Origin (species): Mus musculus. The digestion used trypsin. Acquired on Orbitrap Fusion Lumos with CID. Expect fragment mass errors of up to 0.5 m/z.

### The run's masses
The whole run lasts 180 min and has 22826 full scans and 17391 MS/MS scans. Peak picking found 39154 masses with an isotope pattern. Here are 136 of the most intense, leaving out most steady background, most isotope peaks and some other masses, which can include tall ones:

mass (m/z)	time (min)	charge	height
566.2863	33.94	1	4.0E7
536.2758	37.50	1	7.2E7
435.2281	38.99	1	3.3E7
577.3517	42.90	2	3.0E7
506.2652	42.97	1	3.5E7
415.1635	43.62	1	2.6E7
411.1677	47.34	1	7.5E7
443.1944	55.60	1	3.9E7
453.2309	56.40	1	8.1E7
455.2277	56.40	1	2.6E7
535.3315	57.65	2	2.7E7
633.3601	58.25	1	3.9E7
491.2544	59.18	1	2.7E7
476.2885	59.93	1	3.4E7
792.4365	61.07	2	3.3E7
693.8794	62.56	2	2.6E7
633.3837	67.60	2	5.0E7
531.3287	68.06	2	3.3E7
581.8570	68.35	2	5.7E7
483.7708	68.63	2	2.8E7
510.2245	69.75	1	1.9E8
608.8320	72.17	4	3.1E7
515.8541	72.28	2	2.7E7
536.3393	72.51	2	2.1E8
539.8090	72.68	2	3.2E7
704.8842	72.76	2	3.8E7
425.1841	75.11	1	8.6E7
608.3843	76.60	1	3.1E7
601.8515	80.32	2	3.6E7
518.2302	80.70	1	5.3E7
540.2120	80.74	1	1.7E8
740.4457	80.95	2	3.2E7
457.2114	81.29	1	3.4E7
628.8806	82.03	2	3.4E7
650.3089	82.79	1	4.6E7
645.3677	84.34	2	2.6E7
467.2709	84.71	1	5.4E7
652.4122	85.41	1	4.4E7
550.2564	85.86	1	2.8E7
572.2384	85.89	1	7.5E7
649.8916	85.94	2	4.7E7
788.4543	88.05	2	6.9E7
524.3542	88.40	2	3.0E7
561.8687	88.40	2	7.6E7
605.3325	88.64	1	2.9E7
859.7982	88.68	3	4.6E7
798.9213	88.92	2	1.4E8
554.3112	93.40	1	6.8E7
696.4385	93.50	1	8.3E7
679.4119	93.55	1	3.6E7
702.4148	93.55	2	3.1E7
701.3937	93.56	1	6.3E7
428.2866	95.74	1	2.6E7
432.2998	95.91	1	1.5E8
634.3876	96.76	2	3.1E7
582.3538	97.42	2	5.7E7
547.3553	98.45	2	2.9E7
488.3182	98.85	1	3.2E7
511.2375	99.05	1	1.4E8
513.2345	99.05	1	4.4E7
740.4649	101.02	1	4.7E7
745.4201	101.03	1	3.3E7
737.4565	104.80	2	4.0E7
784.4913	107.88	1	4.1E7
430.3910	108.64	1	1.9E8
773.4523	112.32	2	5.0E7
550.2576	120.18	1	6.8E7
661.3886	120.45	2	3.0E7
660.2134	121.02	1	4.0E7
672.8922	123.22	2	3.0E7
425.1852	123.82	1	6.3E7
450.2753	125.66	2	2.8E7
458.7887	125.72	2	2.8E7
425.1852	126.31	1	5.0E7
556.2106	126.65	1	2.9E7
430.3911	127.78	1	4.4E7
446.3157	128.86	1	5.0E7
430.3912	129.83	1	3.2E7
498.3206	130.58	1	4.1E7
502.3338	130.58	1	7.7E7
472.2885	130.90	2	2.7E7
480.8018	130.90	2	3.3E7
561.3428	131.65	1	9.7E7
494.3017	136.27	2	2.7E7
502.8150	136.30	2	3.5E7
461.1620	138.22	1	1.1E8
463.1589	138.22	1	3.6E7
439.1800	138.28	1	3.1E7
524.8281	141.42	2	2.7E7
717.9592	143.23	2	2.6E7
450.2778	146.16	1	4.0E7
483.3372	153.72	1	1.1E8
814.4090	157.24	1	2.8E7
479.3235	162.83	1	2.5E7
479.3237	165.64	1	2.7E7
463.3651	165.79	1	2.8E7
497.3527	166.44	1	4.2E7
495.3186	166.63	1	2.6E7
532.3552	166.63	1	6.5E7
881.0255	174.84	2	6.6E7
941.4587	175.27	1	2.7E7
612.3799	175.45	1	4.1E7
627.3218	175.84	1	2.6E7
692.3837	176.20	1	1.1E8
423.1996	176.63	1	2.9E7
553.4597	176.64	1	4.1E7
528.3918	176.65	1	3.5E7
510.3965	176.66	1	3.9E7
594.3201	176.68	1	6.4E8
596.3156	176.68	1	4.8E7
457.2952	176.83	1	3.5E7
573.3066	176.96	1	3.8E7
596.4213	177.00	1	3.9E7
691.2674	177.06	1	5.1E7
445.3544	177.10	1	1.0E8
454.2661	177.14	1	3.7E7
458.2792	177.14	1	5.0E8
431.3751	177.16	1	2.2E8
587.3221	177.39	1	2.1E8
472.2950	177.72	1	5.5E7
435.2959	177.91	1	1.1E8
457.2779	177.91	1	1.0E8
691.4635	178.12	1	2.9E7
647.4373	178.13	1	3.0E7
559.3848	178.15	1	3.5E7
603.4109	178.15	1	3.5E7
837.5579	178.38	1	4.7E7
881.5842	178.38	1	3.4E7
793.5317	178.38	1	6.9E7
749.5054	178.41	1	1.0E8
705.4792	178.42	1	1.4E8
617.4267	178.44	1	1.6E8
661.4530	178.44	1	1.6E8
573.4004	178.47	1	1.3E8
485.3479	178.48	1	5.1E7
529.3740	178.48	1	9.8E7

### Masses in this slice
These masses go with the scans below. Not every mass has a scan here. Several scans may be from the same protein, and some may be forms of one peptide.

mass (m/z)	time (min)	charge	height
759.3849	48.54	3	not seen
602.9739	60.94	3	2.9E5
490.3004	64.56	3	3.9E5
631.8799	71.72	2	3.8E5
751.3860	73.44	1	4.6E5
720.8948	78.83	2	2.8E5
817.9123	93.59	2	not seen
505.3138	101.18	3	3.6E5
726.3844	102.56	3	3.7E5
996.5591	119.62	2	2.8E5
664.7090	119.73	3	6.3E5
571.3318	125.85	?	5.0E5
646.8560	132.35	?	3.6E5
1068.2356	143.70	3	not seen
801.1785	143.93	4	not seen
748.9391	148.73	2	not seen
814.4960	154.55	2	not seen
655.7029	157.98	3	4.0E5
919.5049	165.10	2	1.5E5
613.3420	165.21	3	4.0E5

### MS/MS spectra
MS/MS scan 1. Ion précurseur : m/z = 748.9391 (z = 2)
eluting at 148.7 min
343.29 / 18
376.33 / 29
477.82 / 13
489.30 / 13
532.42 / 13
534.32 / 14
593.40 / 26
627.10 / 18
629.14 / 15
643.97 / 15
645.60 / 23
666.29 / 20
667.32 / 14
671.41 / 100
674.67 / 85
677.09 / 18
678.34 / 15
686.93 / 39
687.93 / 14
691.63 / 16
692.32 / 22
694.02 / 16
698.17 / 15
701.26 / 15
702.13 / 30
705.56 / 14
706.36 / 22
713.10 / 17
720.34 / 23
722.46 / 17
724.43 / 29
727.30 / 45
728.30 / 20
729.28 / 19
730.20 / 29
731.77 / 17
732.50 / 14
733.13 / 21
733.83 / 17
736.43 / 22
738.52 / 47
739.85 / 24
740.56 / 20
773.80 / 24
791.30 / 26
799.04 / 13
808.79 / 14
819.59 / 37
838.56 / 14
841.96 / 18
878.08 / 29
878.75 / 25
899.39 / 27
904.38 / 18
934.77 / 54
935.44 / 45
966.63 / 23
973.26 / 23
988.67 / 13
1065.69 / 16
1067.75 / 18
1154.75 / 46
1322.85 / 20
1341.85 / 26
Fragment matches: 1067.75 is y_8 | 534.32 is y_8++ | 1154.75 is y_9 | 343.29 is b_1 | 593.40 is b_3 | 706.36 is b_4 | 819.59 is b_5 | 966.63 is b_6 | 1065.69 is b_7 | 1322.85 is b_9 | 739.85 is precursor-H2O++
Putative peptide: [TMT6plex]-LSYILFVQER
Confidence: firm, 99%
Protein: Glycerol-3-phosphate acyltransferase 1, mitochondrial (Gpam, Q61586)

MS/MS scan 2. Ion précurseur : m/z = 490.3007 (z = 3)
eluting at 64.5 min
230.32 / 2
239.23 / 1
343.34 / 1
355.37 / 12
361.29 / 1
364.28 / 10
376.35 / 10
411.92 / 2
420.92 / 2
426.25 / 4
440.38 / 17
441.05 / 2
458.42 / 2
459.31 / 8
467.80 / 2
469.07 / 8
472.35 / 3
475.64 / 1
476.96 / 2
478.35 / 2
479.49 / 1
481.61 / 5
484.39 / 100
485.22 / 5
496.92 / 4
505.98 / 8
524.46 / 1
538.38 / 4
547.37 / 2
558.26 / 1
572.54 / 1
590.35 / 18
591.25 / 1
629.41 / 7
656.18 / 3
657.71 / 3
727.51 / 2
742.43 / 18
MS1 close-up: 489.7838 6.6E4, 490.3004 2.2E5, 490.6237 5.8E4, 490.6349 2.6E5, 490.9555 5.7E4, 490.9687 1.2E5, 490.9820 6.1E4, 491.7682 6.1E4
Fragment matches: 376.35 is y_1 | 590.35 is y_3 | 727.51 is y_4 | 364.28 is y_4++ | 505.98 is y_7++ | 459.31 is b_2 | 629.41 is b_4 | 742.43 is b_5 | 440.38 is b_6++ | 547.37 is b_8++ | 472.35 is y_2-NH3 | 355.37 is y_4-H2O++ | 496.92 is y_7-H2O++ | 538.38 is b_8-H2O++ | 484.39 is precursor-H2O+++ | 591.25 is y_3 iso1
Putative peptide: [TMT6plex]-NDVAIHTLK[TMT6plex]
Confidence: firm, 98%
Protein: T-cell immunomodulatory protein (Itfg1, Q99KW9)

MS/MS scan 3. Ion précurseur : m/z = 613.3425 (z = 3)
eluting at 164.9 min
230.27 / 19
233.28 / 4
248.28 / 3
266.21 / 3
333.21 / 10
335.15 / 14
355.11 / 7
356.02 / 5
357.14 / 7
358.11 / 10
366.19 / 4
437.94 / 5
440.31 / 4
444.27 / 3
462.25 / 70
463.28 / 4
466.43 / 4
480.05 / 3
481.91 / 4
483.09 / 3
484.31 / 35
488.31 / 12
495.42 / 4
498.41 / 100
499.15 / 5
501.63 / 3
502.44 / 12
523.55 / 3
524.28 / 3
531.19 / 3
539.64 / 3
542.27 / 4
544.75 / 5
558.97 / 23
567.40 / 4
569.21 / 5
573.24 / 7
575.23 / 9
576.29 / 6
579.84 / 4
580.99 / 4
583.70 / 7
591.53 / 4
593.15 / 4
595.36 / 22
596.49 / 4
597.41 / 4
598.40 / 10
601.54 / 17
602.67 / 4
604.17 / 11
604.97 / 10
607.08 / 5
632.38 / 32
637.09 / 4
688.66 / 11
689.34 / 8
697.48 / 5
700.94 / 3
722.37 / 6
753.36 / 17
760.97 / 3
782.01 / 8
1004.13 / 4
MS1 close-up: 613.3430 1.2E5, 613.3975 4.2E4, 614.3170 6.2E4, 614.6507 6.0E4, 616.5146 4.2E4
Fragment matches: 333.21 is y_3 | 462.25 is y_4 | 575.23 is y_5 | 722.37 is y_6 | 358.11 is b_1 | 502.44 is b_6++ | 558.97 is b_7++ | 632.38 is b_8++ | 688.66 is b_9++ | 753.36 is b_10++ | 463.28 is y_4 iso1
Putative peptide: [TMT6plex]-QQQFLEIFLEGTR
Confidence: good, 90%
Protein: Glycerol-3-phosphate acyltransferase 1, mitochondrial (Gpam, Q61586)

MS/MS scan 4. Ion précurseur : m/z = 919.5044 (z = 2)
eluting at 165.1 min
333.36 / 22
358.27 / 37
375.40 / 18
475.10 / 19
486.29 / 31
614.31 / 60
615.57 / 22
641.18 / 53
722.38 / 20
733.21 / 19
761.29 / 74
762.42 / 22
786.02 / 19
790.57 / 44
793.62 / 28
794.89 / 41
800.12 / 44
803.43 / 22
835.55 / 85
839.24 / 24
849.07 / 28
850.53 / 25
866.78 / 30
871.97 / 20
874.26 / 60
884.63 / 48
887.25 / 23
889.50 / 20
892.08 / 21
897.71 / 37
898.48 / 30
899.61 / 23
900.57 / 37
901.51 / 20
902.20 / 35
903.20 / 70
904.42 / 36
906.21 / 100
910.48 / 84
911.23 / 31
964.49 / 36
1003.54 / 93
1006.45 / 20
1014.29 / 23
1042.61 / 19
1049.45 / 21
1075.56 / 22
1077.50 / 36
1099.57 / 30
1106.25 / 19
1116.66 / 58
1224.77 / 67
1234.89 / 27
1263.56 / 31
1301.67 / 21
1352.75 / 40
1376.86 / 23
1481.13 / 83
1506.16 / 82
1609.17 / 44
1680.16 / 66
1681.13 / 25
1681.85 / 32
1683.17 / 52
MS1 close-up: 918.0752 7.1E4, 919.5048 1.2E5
Same neutral mass as scan 3, at another charge and at about the same time. Shared peaks include that scan's b_1, y_3 and y_6.
Fragment matches: 333.36 is y_3 | 722.38 is y_6 | 835.55 is y_7 | 964.49 is y_8 | 1077.50 is y_9 | 1224.77 is y_10 | 1352.75 is y_11 | 358.27 is b_1 | 486.29 is b_2 | 614.31 is b_3 | 761.29 is b_4 | 1003.54 is b_6 | 1116.66 is b_7 | 1263.56 is b_8 | 1376.86 is b_9 | 910.48 is precursor-H2O++ | 762.42 is b_4 iso1
Putative peptide: [TMT6plex]-QQQFLEIFLEGTR
Confidence: firm, 99%
Protein: Glycerol-3-phosphate acyltransferase 1, mitochondrial (Gpam, Q61586)

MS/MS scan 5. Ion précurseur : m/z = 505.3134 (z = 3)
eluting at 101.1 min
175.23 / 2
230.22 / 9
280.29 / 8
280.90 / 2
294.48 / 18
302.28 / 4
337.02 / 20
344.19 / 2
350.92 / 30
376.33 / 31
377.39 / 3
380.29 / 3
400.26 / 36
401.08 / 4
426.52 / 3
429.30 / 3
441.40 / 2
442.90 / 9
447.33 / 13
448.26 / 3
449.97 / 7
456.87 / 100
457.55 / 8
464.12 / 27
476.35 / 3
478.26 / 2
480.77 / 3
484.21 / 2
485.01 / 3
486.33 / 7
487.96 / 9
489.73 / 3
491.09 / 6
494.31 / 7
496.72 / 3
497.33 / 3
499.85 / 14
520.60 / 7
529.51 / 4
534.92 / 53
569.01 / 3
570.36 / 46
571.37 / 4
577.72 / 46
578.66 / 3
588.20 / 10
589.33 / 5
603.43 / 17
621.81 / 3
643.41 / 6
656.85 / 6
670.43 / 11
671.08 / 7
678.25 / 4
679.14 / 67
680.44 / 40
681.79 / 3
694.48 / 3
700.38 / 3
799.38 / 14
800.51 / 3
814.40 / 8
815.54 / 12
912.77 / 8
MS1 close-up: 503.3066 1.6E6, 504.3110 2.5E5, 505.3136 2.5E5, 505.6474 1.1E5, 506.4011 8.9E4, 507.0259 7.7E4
Fragment matches: 175.23 is y_1 | 588.20 is y_4 | 814.40 is y_6 | 350.92 is b_2++ | 577.72 is b_6++ | 670.43 is b_7++ | 344.19 is y_2-NH3 | 294.48 is b_1++ or y_4++ | 464.12 is b_4++ or y_7++
Putative peptide: [TMT6plex]-K[TMT6plex]LPELNWR
Confidence: good, 90%
Protein: Glycerol-3-phosphate acyltransferase 1, mitochondrial (Gpam, Q61586)

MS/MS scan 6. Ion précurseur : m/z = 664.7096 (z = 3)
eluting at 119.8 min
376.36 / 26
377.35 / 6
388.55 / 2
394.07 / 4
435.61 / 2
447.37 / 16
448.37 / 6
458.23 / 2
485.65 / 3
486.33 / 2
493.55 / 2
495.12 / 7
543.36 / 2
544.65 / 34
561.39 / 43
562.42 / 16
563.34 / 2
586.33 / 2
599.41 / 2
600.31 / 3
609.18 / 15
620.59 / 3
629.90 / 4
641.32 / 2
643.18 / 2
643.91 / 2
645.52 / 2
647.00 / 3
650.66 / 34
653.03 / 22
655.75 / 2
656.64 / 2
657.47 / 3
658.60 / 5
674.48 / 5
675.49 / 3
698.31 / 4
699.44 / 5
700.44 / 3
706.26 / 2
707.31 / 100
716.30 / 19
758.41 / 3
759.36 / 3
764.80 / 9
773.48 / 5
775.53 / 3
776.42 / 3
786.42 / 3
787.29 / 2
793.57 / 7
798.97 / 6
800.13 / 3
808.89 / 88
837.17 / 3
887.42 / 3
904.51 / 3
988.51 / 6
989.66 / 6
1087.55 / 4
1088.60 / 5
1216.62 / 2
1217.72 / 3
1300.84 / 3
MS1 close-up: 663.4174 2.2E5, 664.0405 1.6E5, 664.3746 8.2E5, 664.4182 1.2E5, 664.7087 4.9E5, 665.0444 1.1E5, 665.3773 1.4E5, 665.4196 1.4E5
Fragment matches: 376.36 is y_1 | 447.37 is y_2 | 561.39 is y_3 | 1217.72 is y_9 | 609.18 is y_9++ | 775.53 is b_4 | 716.30 is b_10++ | 773.48 is b_11++ | 764.80 is b_11-H2O++ or b_11-NH3++ | 808.89 is b_12++ or y_12++ | 448.37 is y_2 iso1 | 562.42 is y_3 iso1
Putative peptide: [TMT6plex]-M[Oxidation]IQ[Deamidated]RLTAEIENAK[TMT6plex]
Confidence: fair, 75%
Competing matches: [TMT6plex]-M[Oxidation]IQ[Deamidated]RLTAEEINAK[TMT6plex], speculative, 5%
The order of two neighbouring residues is in doubt.
Protein: Keratin, type II cuticular Hb5 (Krt85, Q9Z2T6) (or a close relative), a common contaminant, if the peptide is right

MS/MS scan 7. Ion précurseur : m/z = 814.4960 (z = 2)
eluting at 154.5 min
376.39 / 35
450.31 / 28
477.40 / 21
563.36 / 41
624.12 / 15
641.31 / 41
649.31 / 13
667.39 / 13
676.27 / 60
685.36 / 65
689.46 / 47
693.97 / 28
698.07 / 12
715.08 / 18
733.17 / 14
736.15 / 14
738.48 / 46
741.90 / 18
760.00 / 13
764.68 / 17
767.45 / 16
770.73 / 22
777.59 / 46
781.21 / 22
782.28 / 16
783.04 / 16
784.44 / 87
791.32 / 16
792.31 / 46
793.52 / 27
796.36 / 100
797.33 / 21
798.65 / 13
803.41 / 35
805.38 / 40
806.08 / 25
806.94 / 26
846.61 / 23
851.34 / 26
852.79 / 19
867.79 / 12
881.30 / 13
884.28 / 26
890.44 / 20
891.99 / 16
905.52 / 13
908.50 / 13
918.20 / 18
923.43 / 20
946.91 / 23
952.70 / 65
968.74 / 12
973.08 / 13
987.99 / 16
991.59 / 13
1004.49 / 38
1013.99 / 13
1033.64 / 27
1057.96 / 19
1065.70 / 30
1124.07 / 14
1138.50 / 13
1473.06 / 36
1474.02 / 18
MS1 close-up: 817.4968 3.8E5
Fragment matches: 376.39 is y_1 | 477.40 is y_2 | 738.48 is y_4 | 851.34 is y_5 | 952.70 is y_6 | 1065.70 is y_7 | 450.31 is b_2 | 563.36 is b_3 | 676.27 is b_4 | 777.59 is b_5 | 890.44 is b_6 | 1004.49 is b_7 | 805.38 is precursor-H2O++
Putative peptide: [TMT6plex]-GYLLTLNFTK[TMT6plex]
Confidence: firm, 99%
Protein: Lysosome-associated membrane glycoprotein 1 (Lamp1, P11438)

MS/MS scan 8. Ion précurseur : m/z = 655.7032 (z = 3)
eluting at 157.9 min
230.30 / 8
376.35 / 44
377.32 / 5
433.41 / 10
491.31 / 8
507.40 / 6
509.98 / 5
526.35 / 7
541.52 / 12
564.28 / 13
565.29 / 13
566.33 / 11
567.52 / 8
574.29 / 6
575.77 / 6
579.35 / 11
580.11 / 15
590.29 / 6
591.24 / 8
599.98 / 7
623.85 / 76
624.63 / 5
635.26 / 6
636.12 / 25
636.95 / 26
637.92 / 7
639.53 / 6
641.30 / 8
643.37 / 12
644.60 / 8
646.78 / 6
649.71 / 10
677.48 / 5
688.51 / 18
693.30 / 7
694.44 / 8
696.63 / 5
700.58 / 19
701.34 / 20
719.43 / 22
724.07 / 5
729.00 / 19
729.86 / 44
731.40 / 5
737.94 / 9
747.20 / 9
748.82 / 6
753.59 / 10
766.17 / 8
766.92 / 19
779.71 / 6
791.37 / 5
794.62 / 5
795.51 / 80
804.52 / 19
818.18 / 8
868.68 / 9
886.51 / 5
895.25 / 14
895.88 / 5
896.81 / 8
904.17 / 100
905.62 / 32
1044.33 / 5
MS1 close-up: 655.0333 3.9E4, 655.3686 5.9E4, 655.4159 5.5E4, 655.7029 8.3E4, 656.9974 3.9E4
Fragment matches: no ion series assigned
Putative peptide: unassigned

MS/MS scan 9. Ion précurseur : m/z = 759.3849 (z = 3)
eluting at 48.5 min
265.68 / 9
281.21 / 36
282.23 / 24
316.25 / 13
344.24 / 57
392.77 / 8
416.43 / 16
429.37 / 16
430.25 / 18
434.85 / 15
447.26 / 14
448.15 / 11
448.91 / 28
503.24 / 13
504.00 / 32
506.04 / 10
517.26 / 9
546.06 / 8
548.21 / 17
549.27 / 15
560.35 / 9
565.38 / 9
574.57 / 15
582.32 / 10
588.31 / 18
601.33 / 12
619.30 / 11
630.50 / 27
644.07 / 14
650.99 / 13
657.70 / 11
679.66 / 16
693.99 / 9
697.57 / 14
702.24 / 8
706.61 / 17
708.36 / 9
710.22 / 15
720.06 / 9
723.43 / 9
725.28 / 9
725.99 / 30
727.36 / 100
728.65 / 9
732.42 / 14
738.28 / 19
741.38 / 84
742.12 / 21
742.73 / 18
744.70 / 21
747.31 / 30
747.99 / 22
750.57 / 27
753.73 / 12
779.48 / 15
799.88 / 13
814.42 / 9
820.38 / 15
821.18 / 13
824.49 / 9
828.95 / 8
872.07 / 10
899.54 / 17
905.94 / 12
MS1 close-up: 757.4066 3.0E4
Fragment matches: no ion series assigned
Putative peptide: no reliable match

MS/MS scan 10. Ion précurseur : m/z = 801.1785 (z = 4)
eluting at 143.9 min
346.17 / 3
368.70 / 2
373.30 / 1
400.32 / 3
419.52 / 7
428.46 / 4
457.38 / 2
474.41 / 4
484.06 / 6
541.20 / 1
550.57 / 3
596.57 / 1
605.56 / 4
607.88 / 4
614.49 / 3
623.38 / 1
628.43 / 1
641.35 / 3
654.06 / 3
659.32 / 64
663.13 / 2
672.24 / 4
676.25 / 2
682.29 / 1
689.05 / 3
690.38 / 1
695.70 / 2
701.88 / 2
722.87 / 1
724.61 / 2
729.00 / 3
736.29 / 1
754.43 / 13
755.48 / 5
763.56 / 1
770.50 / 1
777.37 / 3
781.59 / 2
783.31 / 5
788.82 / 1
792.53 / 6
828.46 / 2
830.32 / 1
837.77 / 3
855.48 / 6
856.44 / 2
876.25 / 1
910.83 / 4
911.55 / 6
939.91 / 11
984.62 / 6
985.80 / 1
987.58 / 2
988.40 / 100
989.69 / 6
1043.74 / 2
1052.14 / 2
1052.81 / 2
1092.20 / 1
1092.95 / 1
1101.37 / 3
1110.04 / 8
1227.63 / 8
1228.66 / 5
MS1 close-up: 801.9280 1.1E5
Fragment matches: 689.05 is y_13++ | 939.91 is y_18++ | 988.40 is y_19++ | 659.32 is y_19+++ | 1052.14 is y_20++ | 1110.04 is y_21++ | 400.32 is b_2 | 641.35 is b_5 | 754.43 is b_6 | 855.48 is b_7 | 984.62 is b_8 | 1227.63 is b_10 | 755.48 is b_6 iso1 | 856.44 is b_7 iso1 | 985.80 is b_8 iso1 | 1228.66 is b_10 iso1
Putative peptide: [TMT6plex]-GLGPSLTEDQPGPYLAPGLLGSNIHQQGR
Confidence: good, 90%
Protein: Bcl2-associated agonist of cell death (Bad, Q61337)

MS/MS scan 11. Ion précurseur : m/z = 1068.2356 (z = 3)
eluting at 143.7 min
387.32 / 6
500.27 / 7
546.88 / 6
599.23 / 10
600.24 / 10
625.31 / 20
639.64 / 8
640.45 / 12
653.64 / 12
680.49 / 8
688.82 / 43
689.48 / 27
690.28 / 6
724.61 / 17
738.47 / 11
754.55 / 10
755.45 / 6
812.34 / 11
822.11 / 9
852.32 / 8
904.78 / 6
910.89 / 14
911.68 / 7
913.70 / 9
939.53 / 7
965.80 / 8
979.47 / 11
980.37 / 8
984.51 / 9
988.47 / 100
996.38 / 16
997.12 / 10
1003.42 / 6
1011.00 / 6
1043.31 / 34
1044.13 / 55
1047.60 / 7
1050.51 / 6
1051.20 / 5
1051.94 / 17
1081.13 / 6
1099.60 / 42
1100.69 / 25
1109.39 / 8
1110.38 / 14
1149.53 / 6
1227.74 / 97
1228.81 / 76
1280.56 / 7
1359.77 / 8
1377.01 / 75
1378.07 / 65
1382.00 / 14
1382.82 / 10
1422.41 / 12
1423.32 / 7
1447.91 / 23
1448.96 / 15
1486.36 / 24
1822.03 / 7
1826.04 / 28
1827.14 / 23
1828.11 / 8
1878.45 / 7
Fragment matches: 625.31 is y_5 | 738.47 is y_6 | 852.32 is y_7 | 996.38 is y_9 | 640.45 is y_12++ | 1377.01 is y_13 | 688.82 is y_13++ | 1447.91 is y_14 | 724.61 is y_14++ | 910.89 is y_17++ | 988.47 is y_19++ | 1051.94 is y_20++ | 754.55 is b_6 | 984.51 is b_8 | 1099.60 is b_9 | 1227.74 is b_10 | 1382.00 is b_12 | 1826.04 is b_16 | 913.70 is b_16++ | 1359.77 is y_13-NH3 | 1043.31 is y_20-H2O++ | 904.78 is b_16-H2O++ | 1109.39 is y_10 or y_21++ | 755.45 is b_6 iso1 | 1100.69 is b_9 iso1 | 1228.81 is b_10 iso1 | 1378.07 is y_13 iso1 | 1382.82 is b_12 iso1 | 1448.96 is y_14 iso1 | 1827.14 is b_16 iso1
Putative peptide: [TMT6plex]-GLGPSLTEDQPGPYLAPGLLGSNIHQQGR as its M+1 isotope
Confidence: good, 85%
Protein: Bcl2-associated agonist of cell death (Bad, Q61337)

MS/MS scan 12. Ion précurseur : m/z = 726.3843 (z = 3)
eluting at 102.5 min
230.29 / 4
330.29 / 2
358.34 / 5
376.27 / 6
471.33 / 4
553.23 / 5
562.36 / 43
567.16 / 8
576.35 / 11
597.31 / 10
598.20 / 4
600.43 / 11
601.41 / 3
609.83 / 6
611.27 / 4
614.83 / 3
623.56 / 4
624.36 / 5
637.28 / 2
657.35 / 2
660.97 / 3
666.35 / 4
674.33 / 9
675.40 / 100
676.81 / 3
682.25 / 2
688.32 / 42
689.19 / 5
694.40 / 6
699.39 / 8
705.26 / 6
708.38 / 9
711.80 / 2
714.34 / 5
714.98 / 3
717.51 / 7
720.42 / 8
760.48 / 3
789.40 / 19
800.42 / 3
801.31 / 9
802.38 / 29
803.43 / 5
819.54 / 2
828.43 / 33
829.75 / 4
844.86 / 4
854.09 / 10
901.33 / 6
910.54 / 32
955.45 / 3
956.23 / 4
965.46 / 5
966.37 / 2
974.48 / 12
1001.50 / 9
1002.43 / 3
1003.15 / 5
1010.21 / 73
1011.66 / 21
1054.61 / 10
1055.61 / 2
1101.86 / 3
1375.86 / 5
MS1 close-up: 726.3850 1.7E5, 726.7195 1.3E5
Fragment matches: 376.27 is y_1 | 576.35 is y_3 | 705.26 is y_4 | 802.38 is y_5 | 562.36 is y_8++ | 675.40 is y_10++ | 789.40 is y_12++ | 854.09 is y_13++ | 910.54 is y_14++ | 471.33 is b_2 | 600.43 is b_3 | 699.39 is b_4 | 828.43 is b_5 | 1054.61 is b_7 | 688.32 is b_10++ | 801.31 is b_12++ | 666.35 is y_10-H2O++ | 330.29 is a_1 | 800.42 is a_5 | 720.42 is precursor-H2O+++ | 601.41 is b_3 iso1 | 803.43 is y_5 iso1 | 1055.61 is b_7 iso1
Putative peptide: [TMT6plex]-QLEVEPEGLEPEAEK[TMT6plex], carrying a sodium ion in place of a proton (+21.982 Da) at an undetermined site
Confidence: good, 90%
Protein: Lon protease homolog, mitochondrial (Lonp1, Q8CGK3)

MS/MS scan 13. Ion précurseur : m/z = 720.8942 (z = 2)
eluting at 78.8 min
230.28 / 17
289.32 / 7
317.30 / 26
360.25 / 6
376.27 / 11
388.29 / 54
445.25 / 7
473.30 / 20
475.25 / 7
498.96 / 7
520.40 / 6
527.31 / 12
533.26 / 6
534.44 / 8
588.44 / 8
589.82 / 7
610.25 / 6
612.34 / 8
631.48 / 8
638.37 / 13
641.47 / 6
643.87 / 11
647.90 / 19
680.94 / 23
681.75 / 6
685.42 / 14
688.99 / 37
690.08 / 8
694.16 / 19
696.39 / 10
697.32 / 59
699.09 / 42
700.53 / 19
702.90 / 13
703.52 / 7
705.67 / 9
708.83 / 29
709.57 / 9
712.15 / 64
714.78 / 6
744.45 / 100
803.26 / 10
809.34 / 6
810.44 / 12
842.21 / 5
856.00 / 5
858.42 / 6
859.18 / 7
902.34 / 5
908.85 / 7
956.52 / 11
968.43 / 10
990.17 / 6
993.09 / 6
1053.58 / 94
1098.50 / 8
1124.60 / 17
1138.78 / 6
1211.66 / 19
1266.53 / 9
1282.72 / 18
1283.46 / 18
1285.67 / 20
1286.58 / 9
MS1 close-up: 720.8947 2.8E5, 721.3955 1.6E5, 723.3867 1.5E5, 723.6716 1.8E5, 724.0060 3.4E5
Fragment matches: 445.25 is y_4 | 631.48 is y_5 | 744.45 is y_6 | 956.52 is y_8 | 1053.58 is y_9 | 527.31 is y_9++ | 1124.60 is y_10 | 317.30 is b_1 | 388.29 is b_2 | 697.32 is b_5 | 810.44 is b_6 | 1138.78 is b_9 | 289.32 is a_1 | 360.25 is a_2 | 712.15 is precursor-H2O++
Putative peptide: [TMT6plex]-SAPPN[Deamidated]LWAAQR
Confidence: firm, 99%
Protein: Bcl2-associated agonist of cell death (Bad, Q61337)

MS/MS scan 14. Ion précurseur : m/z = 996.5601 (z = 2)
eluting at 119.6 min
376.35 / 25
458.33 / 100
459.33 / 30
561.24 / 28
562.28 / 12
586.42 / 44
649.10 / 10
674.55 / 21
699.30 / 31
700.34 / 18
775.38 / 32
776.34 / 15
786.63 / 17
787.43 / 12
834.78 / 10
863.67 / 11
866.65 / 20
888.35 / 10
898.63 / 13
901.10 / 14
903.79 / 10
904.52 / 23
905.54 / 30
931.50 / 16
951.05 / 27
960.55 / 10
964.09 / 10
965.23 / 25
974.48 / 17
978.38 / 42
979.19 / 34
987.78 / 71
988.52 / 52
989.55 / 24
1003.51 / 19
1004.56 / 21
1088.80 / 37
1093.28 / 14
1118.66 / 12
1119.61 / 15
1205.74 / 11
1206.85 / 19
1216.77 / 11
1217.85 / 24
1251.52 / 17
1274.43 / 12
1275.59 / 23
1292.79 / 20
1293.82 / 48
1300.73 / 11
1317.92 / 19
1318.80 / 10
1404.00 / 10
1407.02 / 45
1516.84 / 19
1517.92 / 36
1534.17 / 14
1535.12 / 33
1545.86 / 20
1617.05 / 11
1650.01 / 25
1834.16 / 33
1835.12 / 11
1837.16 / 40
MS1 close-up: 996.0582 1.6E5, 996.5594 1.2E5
Fragment matches: 376.35 is y_1 | 561.24 is y_3 | 1003.51 is y_7 | 1217.85 is y_9 | 775.38 is b_4 | 888.35 is b_5 | 1545.86 is b_11 | 1617.05 is b_12 | 987.78 is precursor-H2O++ | 988.52 is precursor-NH3++ | 562.28 is y_3 iso1 | 776.34 is b_4 iso1
Putative peptide: [TMT6plex]-M[Oxidation]IQ[Deamidated]RLTAEIENAK[TMT6plex]
Confidence: fair, 80%
Competing matches: [TMT6plex]-M[Oxidation]IQ[Deamidated]RLTAEEINAK[TMT6plex], speculative, 10%
The order of two neighbouring residues is in doubt.
Protein: Keratin, type II cuticular Hb5 (Krt85, Q9Z2T6) (or a close relative), a common contaminant, if the peptide is right

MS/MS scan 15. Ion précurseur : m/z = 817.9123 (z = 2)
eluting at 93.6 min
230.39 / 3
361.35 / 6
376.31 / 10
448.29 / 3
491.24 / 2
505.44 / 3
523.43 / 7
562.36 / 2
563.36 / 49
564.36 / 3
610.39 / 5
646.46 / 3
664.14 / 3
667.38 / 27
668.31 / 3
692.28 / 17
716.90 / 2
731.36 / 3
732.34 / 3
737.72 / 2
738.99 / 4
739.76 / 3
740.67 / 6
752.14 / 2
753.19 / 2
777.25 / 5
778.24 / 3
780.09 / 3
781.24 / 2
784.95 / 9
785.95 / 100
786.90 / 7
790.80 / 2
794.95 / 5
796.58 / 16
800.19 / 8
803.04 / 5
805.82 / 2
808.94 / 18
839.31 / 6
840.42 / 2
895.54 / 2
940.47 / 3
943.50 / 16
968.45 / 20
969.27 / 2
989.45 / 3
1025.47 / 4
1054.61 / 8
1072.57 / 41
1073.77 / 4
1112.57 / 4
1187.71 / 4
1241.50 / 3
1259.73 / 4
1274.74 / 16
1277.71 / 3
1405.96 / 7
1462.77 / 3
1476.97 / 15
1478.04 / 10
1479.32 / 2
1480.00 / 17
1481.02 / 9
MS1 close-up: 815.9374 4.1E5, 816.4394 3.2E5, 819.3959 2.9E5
Fragment matches: 376.31 is y_1 | 523.43 is y_2 | 610.39 is y_3 | 667.38 is y_4 | 796.58 is y_5 | 943.50 is y_6 | 1072.57 is y_7 | 1187.71 is y_8 | 1274.74 is y_9 | 361.35 is b_1 | 448.29 is b_2 | 563.36 is b_3 | 692.28 is b_4 | 839.31 is b_5 | 968.45 is b_6 | 1025.47 is b_7 | 1112.57 is b_8 | 1259.73 is b_9 | 505.44 is y_2-H2O | 1054.61 is y_7-H2O | 1241.50 is b_9-H2O | 940.47 is a_6 | 808.94 is precursor-H2O++ | 564.36 is b_3 iso1 | 668.31 is y_4 iso1 | 840.42 is b_5 iso1 | 969.27 is b_6 iso1
Putative peptide: [TMT6plex]-MSDEFEGSFK[TMT6plex]
Confidence: firm, 99%
Protein: Bcl2-associated agonist of cell death (Bad, Q61337)

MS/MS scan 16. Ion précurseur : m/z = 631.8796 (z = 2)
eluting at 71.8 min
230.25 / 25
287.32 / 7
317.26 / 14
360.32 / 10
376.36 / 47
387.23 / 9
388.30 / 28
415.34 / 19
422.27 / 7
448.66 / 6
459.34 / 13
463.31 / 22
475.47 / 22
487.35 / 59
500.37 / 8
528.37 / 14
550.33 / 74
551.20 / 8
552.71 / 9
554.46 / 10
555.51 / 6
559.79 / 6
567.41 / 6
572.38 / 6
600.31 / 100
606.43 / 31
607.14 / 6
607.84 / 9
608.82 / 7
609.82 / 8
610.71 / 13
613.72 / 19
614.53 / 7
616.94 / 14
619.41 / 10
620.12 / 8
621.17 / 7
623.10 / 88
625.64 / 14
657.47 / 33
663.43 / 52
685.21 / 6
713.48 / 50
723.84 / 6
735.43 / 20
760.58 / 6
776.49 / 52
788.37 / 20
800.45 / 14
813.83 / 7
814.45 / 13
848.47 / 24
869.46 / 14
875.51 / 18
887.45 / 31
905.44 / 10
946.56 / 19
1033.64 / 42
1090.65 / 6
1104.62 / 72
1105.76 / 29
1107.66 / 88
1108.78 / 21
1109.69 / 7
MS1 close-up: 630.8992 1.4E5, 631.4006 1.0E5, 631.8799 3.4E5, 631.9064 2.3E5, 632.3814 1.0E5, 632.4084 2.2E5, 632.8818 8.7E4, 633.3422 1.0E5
Fragment matches: 376.36 is y_1 | 475.47 is y_2 | 606.43 is y_3 | 735.43 is y_4 | 848.47 is y_5 | 287.32 is b_1 | 415.34 is b_2 | 528.37 is b_3 | 657.47 is b_4 | 788.37 is b_5 | 887.45 is b_6 | 869.46 is b_6-H2O | 387.23 is a_2 | 500.37 is a_3 | 760.58 is a_5 | 623.10 is precursor-H2O++
Putative peptide: [TMT6plex]-GQLEMVK[TMT6plex]
Confidence: firm, 99%
Protein: Glycerol-3-phosphate acyltransferase 1, mitochondrial (Gpam, Q61586)

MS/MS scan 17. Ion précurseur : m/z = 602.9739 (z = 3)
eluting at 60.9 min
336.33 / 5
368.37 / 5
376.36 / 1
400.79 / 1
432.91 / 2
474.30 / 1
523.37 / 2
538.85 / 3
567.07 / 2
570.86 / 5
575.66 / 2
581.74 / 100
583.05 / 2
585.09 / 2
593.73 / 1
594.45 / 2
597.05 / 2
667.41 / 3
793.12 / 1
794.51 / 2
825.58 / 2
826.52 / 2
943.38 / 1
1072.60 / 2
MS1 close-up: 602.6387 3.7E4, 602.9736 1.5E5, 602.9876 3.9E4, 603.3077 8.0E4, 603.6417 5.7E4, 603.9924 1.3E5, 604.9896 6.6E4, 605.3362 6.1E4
Against scan 15, the neutral mass is about 172.09 Da heavier. Recurring here: that scan's y_2, y_4 and y_7.
Fragment matches: 523.37 is y_2 | 667.41 is y_4 | 1072.60 is y_7 | 368.37 is b_4++ | 570.86 is b_7++ | 597.05 is precursor-H2O+++
Putative peptide: [TMT6plex]-RM[Oxidation]SDEFEGSFK[TMT6plex]
Confidence: good, 90%
Protein: Bcl2-associated agonist of cell death (Bad, Q61337)

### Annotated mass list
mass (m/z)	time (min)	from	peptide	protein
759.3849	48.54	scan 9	not assigned	-
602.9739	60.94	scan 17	[TMT6plex]-RM[Oxidation]SDEFEGSFK[TMT6plex]	Bad
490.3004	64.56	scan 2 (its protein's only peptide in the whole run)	[TMT6plex]-NDVAIHTLK[TMT6plex]	Itfg1 (rests on one peptide)
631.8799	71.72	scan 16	[TMT6plex]-GQLEMVK[TMT6plex]	Gpam
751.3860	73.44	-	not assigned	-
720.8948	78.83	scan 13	[TMT6plex]-SAPPN[Deamidated]LWAAQR	Bad
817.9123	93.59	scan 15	[TMT6plex]-MSDEFEGSFK[TMT6plex]	Bad
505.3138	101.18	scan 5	[TMT6plex]-K[TMT6plex]LPELNWR	Gpam
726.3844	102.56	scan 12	[TMT6plex]-QLEVEPEGLEPEAEK[TMT6plex], carrying a sodium ion in place of a proton (+21.982 Da) at an undetermined site	Lonp1
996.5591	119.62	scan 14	[TMT6plex]-M[Oxidation]IQ[Deamidated]RLTAEIENAK[TMT6plex] (uncertain)	Krt85 (or a close relative), a contaminant, if the peptide is right
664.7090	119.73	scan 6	[TMT6plex]-M[Oxidation]IQ[Deamidated]RLTAEIENAK[TMT6plex] (uncertain)	Krt85 (or a close relative), a contaminant, if the peptide is right
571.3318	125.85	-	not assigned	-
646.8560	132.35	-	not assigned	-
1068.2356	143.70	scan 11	[TMT6plex]-GLGPSLTEDQPGPYLAPGLLGSNIHQQGR as its M+1 isotope	Bad
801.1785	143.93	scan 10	[TMT6plex]-GLGPSLTEDQPGPYLAPGLLGSNIHQQGR	Bad
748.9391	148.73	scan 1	[TMT6plex]-LSYILFVQER	Gpam
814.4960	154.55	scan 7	[TMT6plex]-GYLLTLNFTK[TMT6plex]	Lamp1
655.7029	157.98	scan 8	not assigned	-
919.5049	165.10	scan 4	[TMT6plex]-QQQFLEIFLEGTR	Gpam
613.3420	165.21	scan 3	[TMT6plex]-QQQFLEIFLEGTR	Gpam

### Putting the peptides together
- Scans 1, 3, 4, 5 and 16: 4 peptides of Glycerol-3-phosphate acyltransferase 1, mitochondrial (Gpam, Q61586). These scans cover residues 109-118, 209-215, 306-318 and 679-686 of its 827 residues.
- Scans 10, 11, 13, 15 and 17: 4 peptides of Bcl2-associated agonist of cell death (Bad, Q61337). These scans cover residues 63-91, 136-146 and 153-163 of its 204 residues.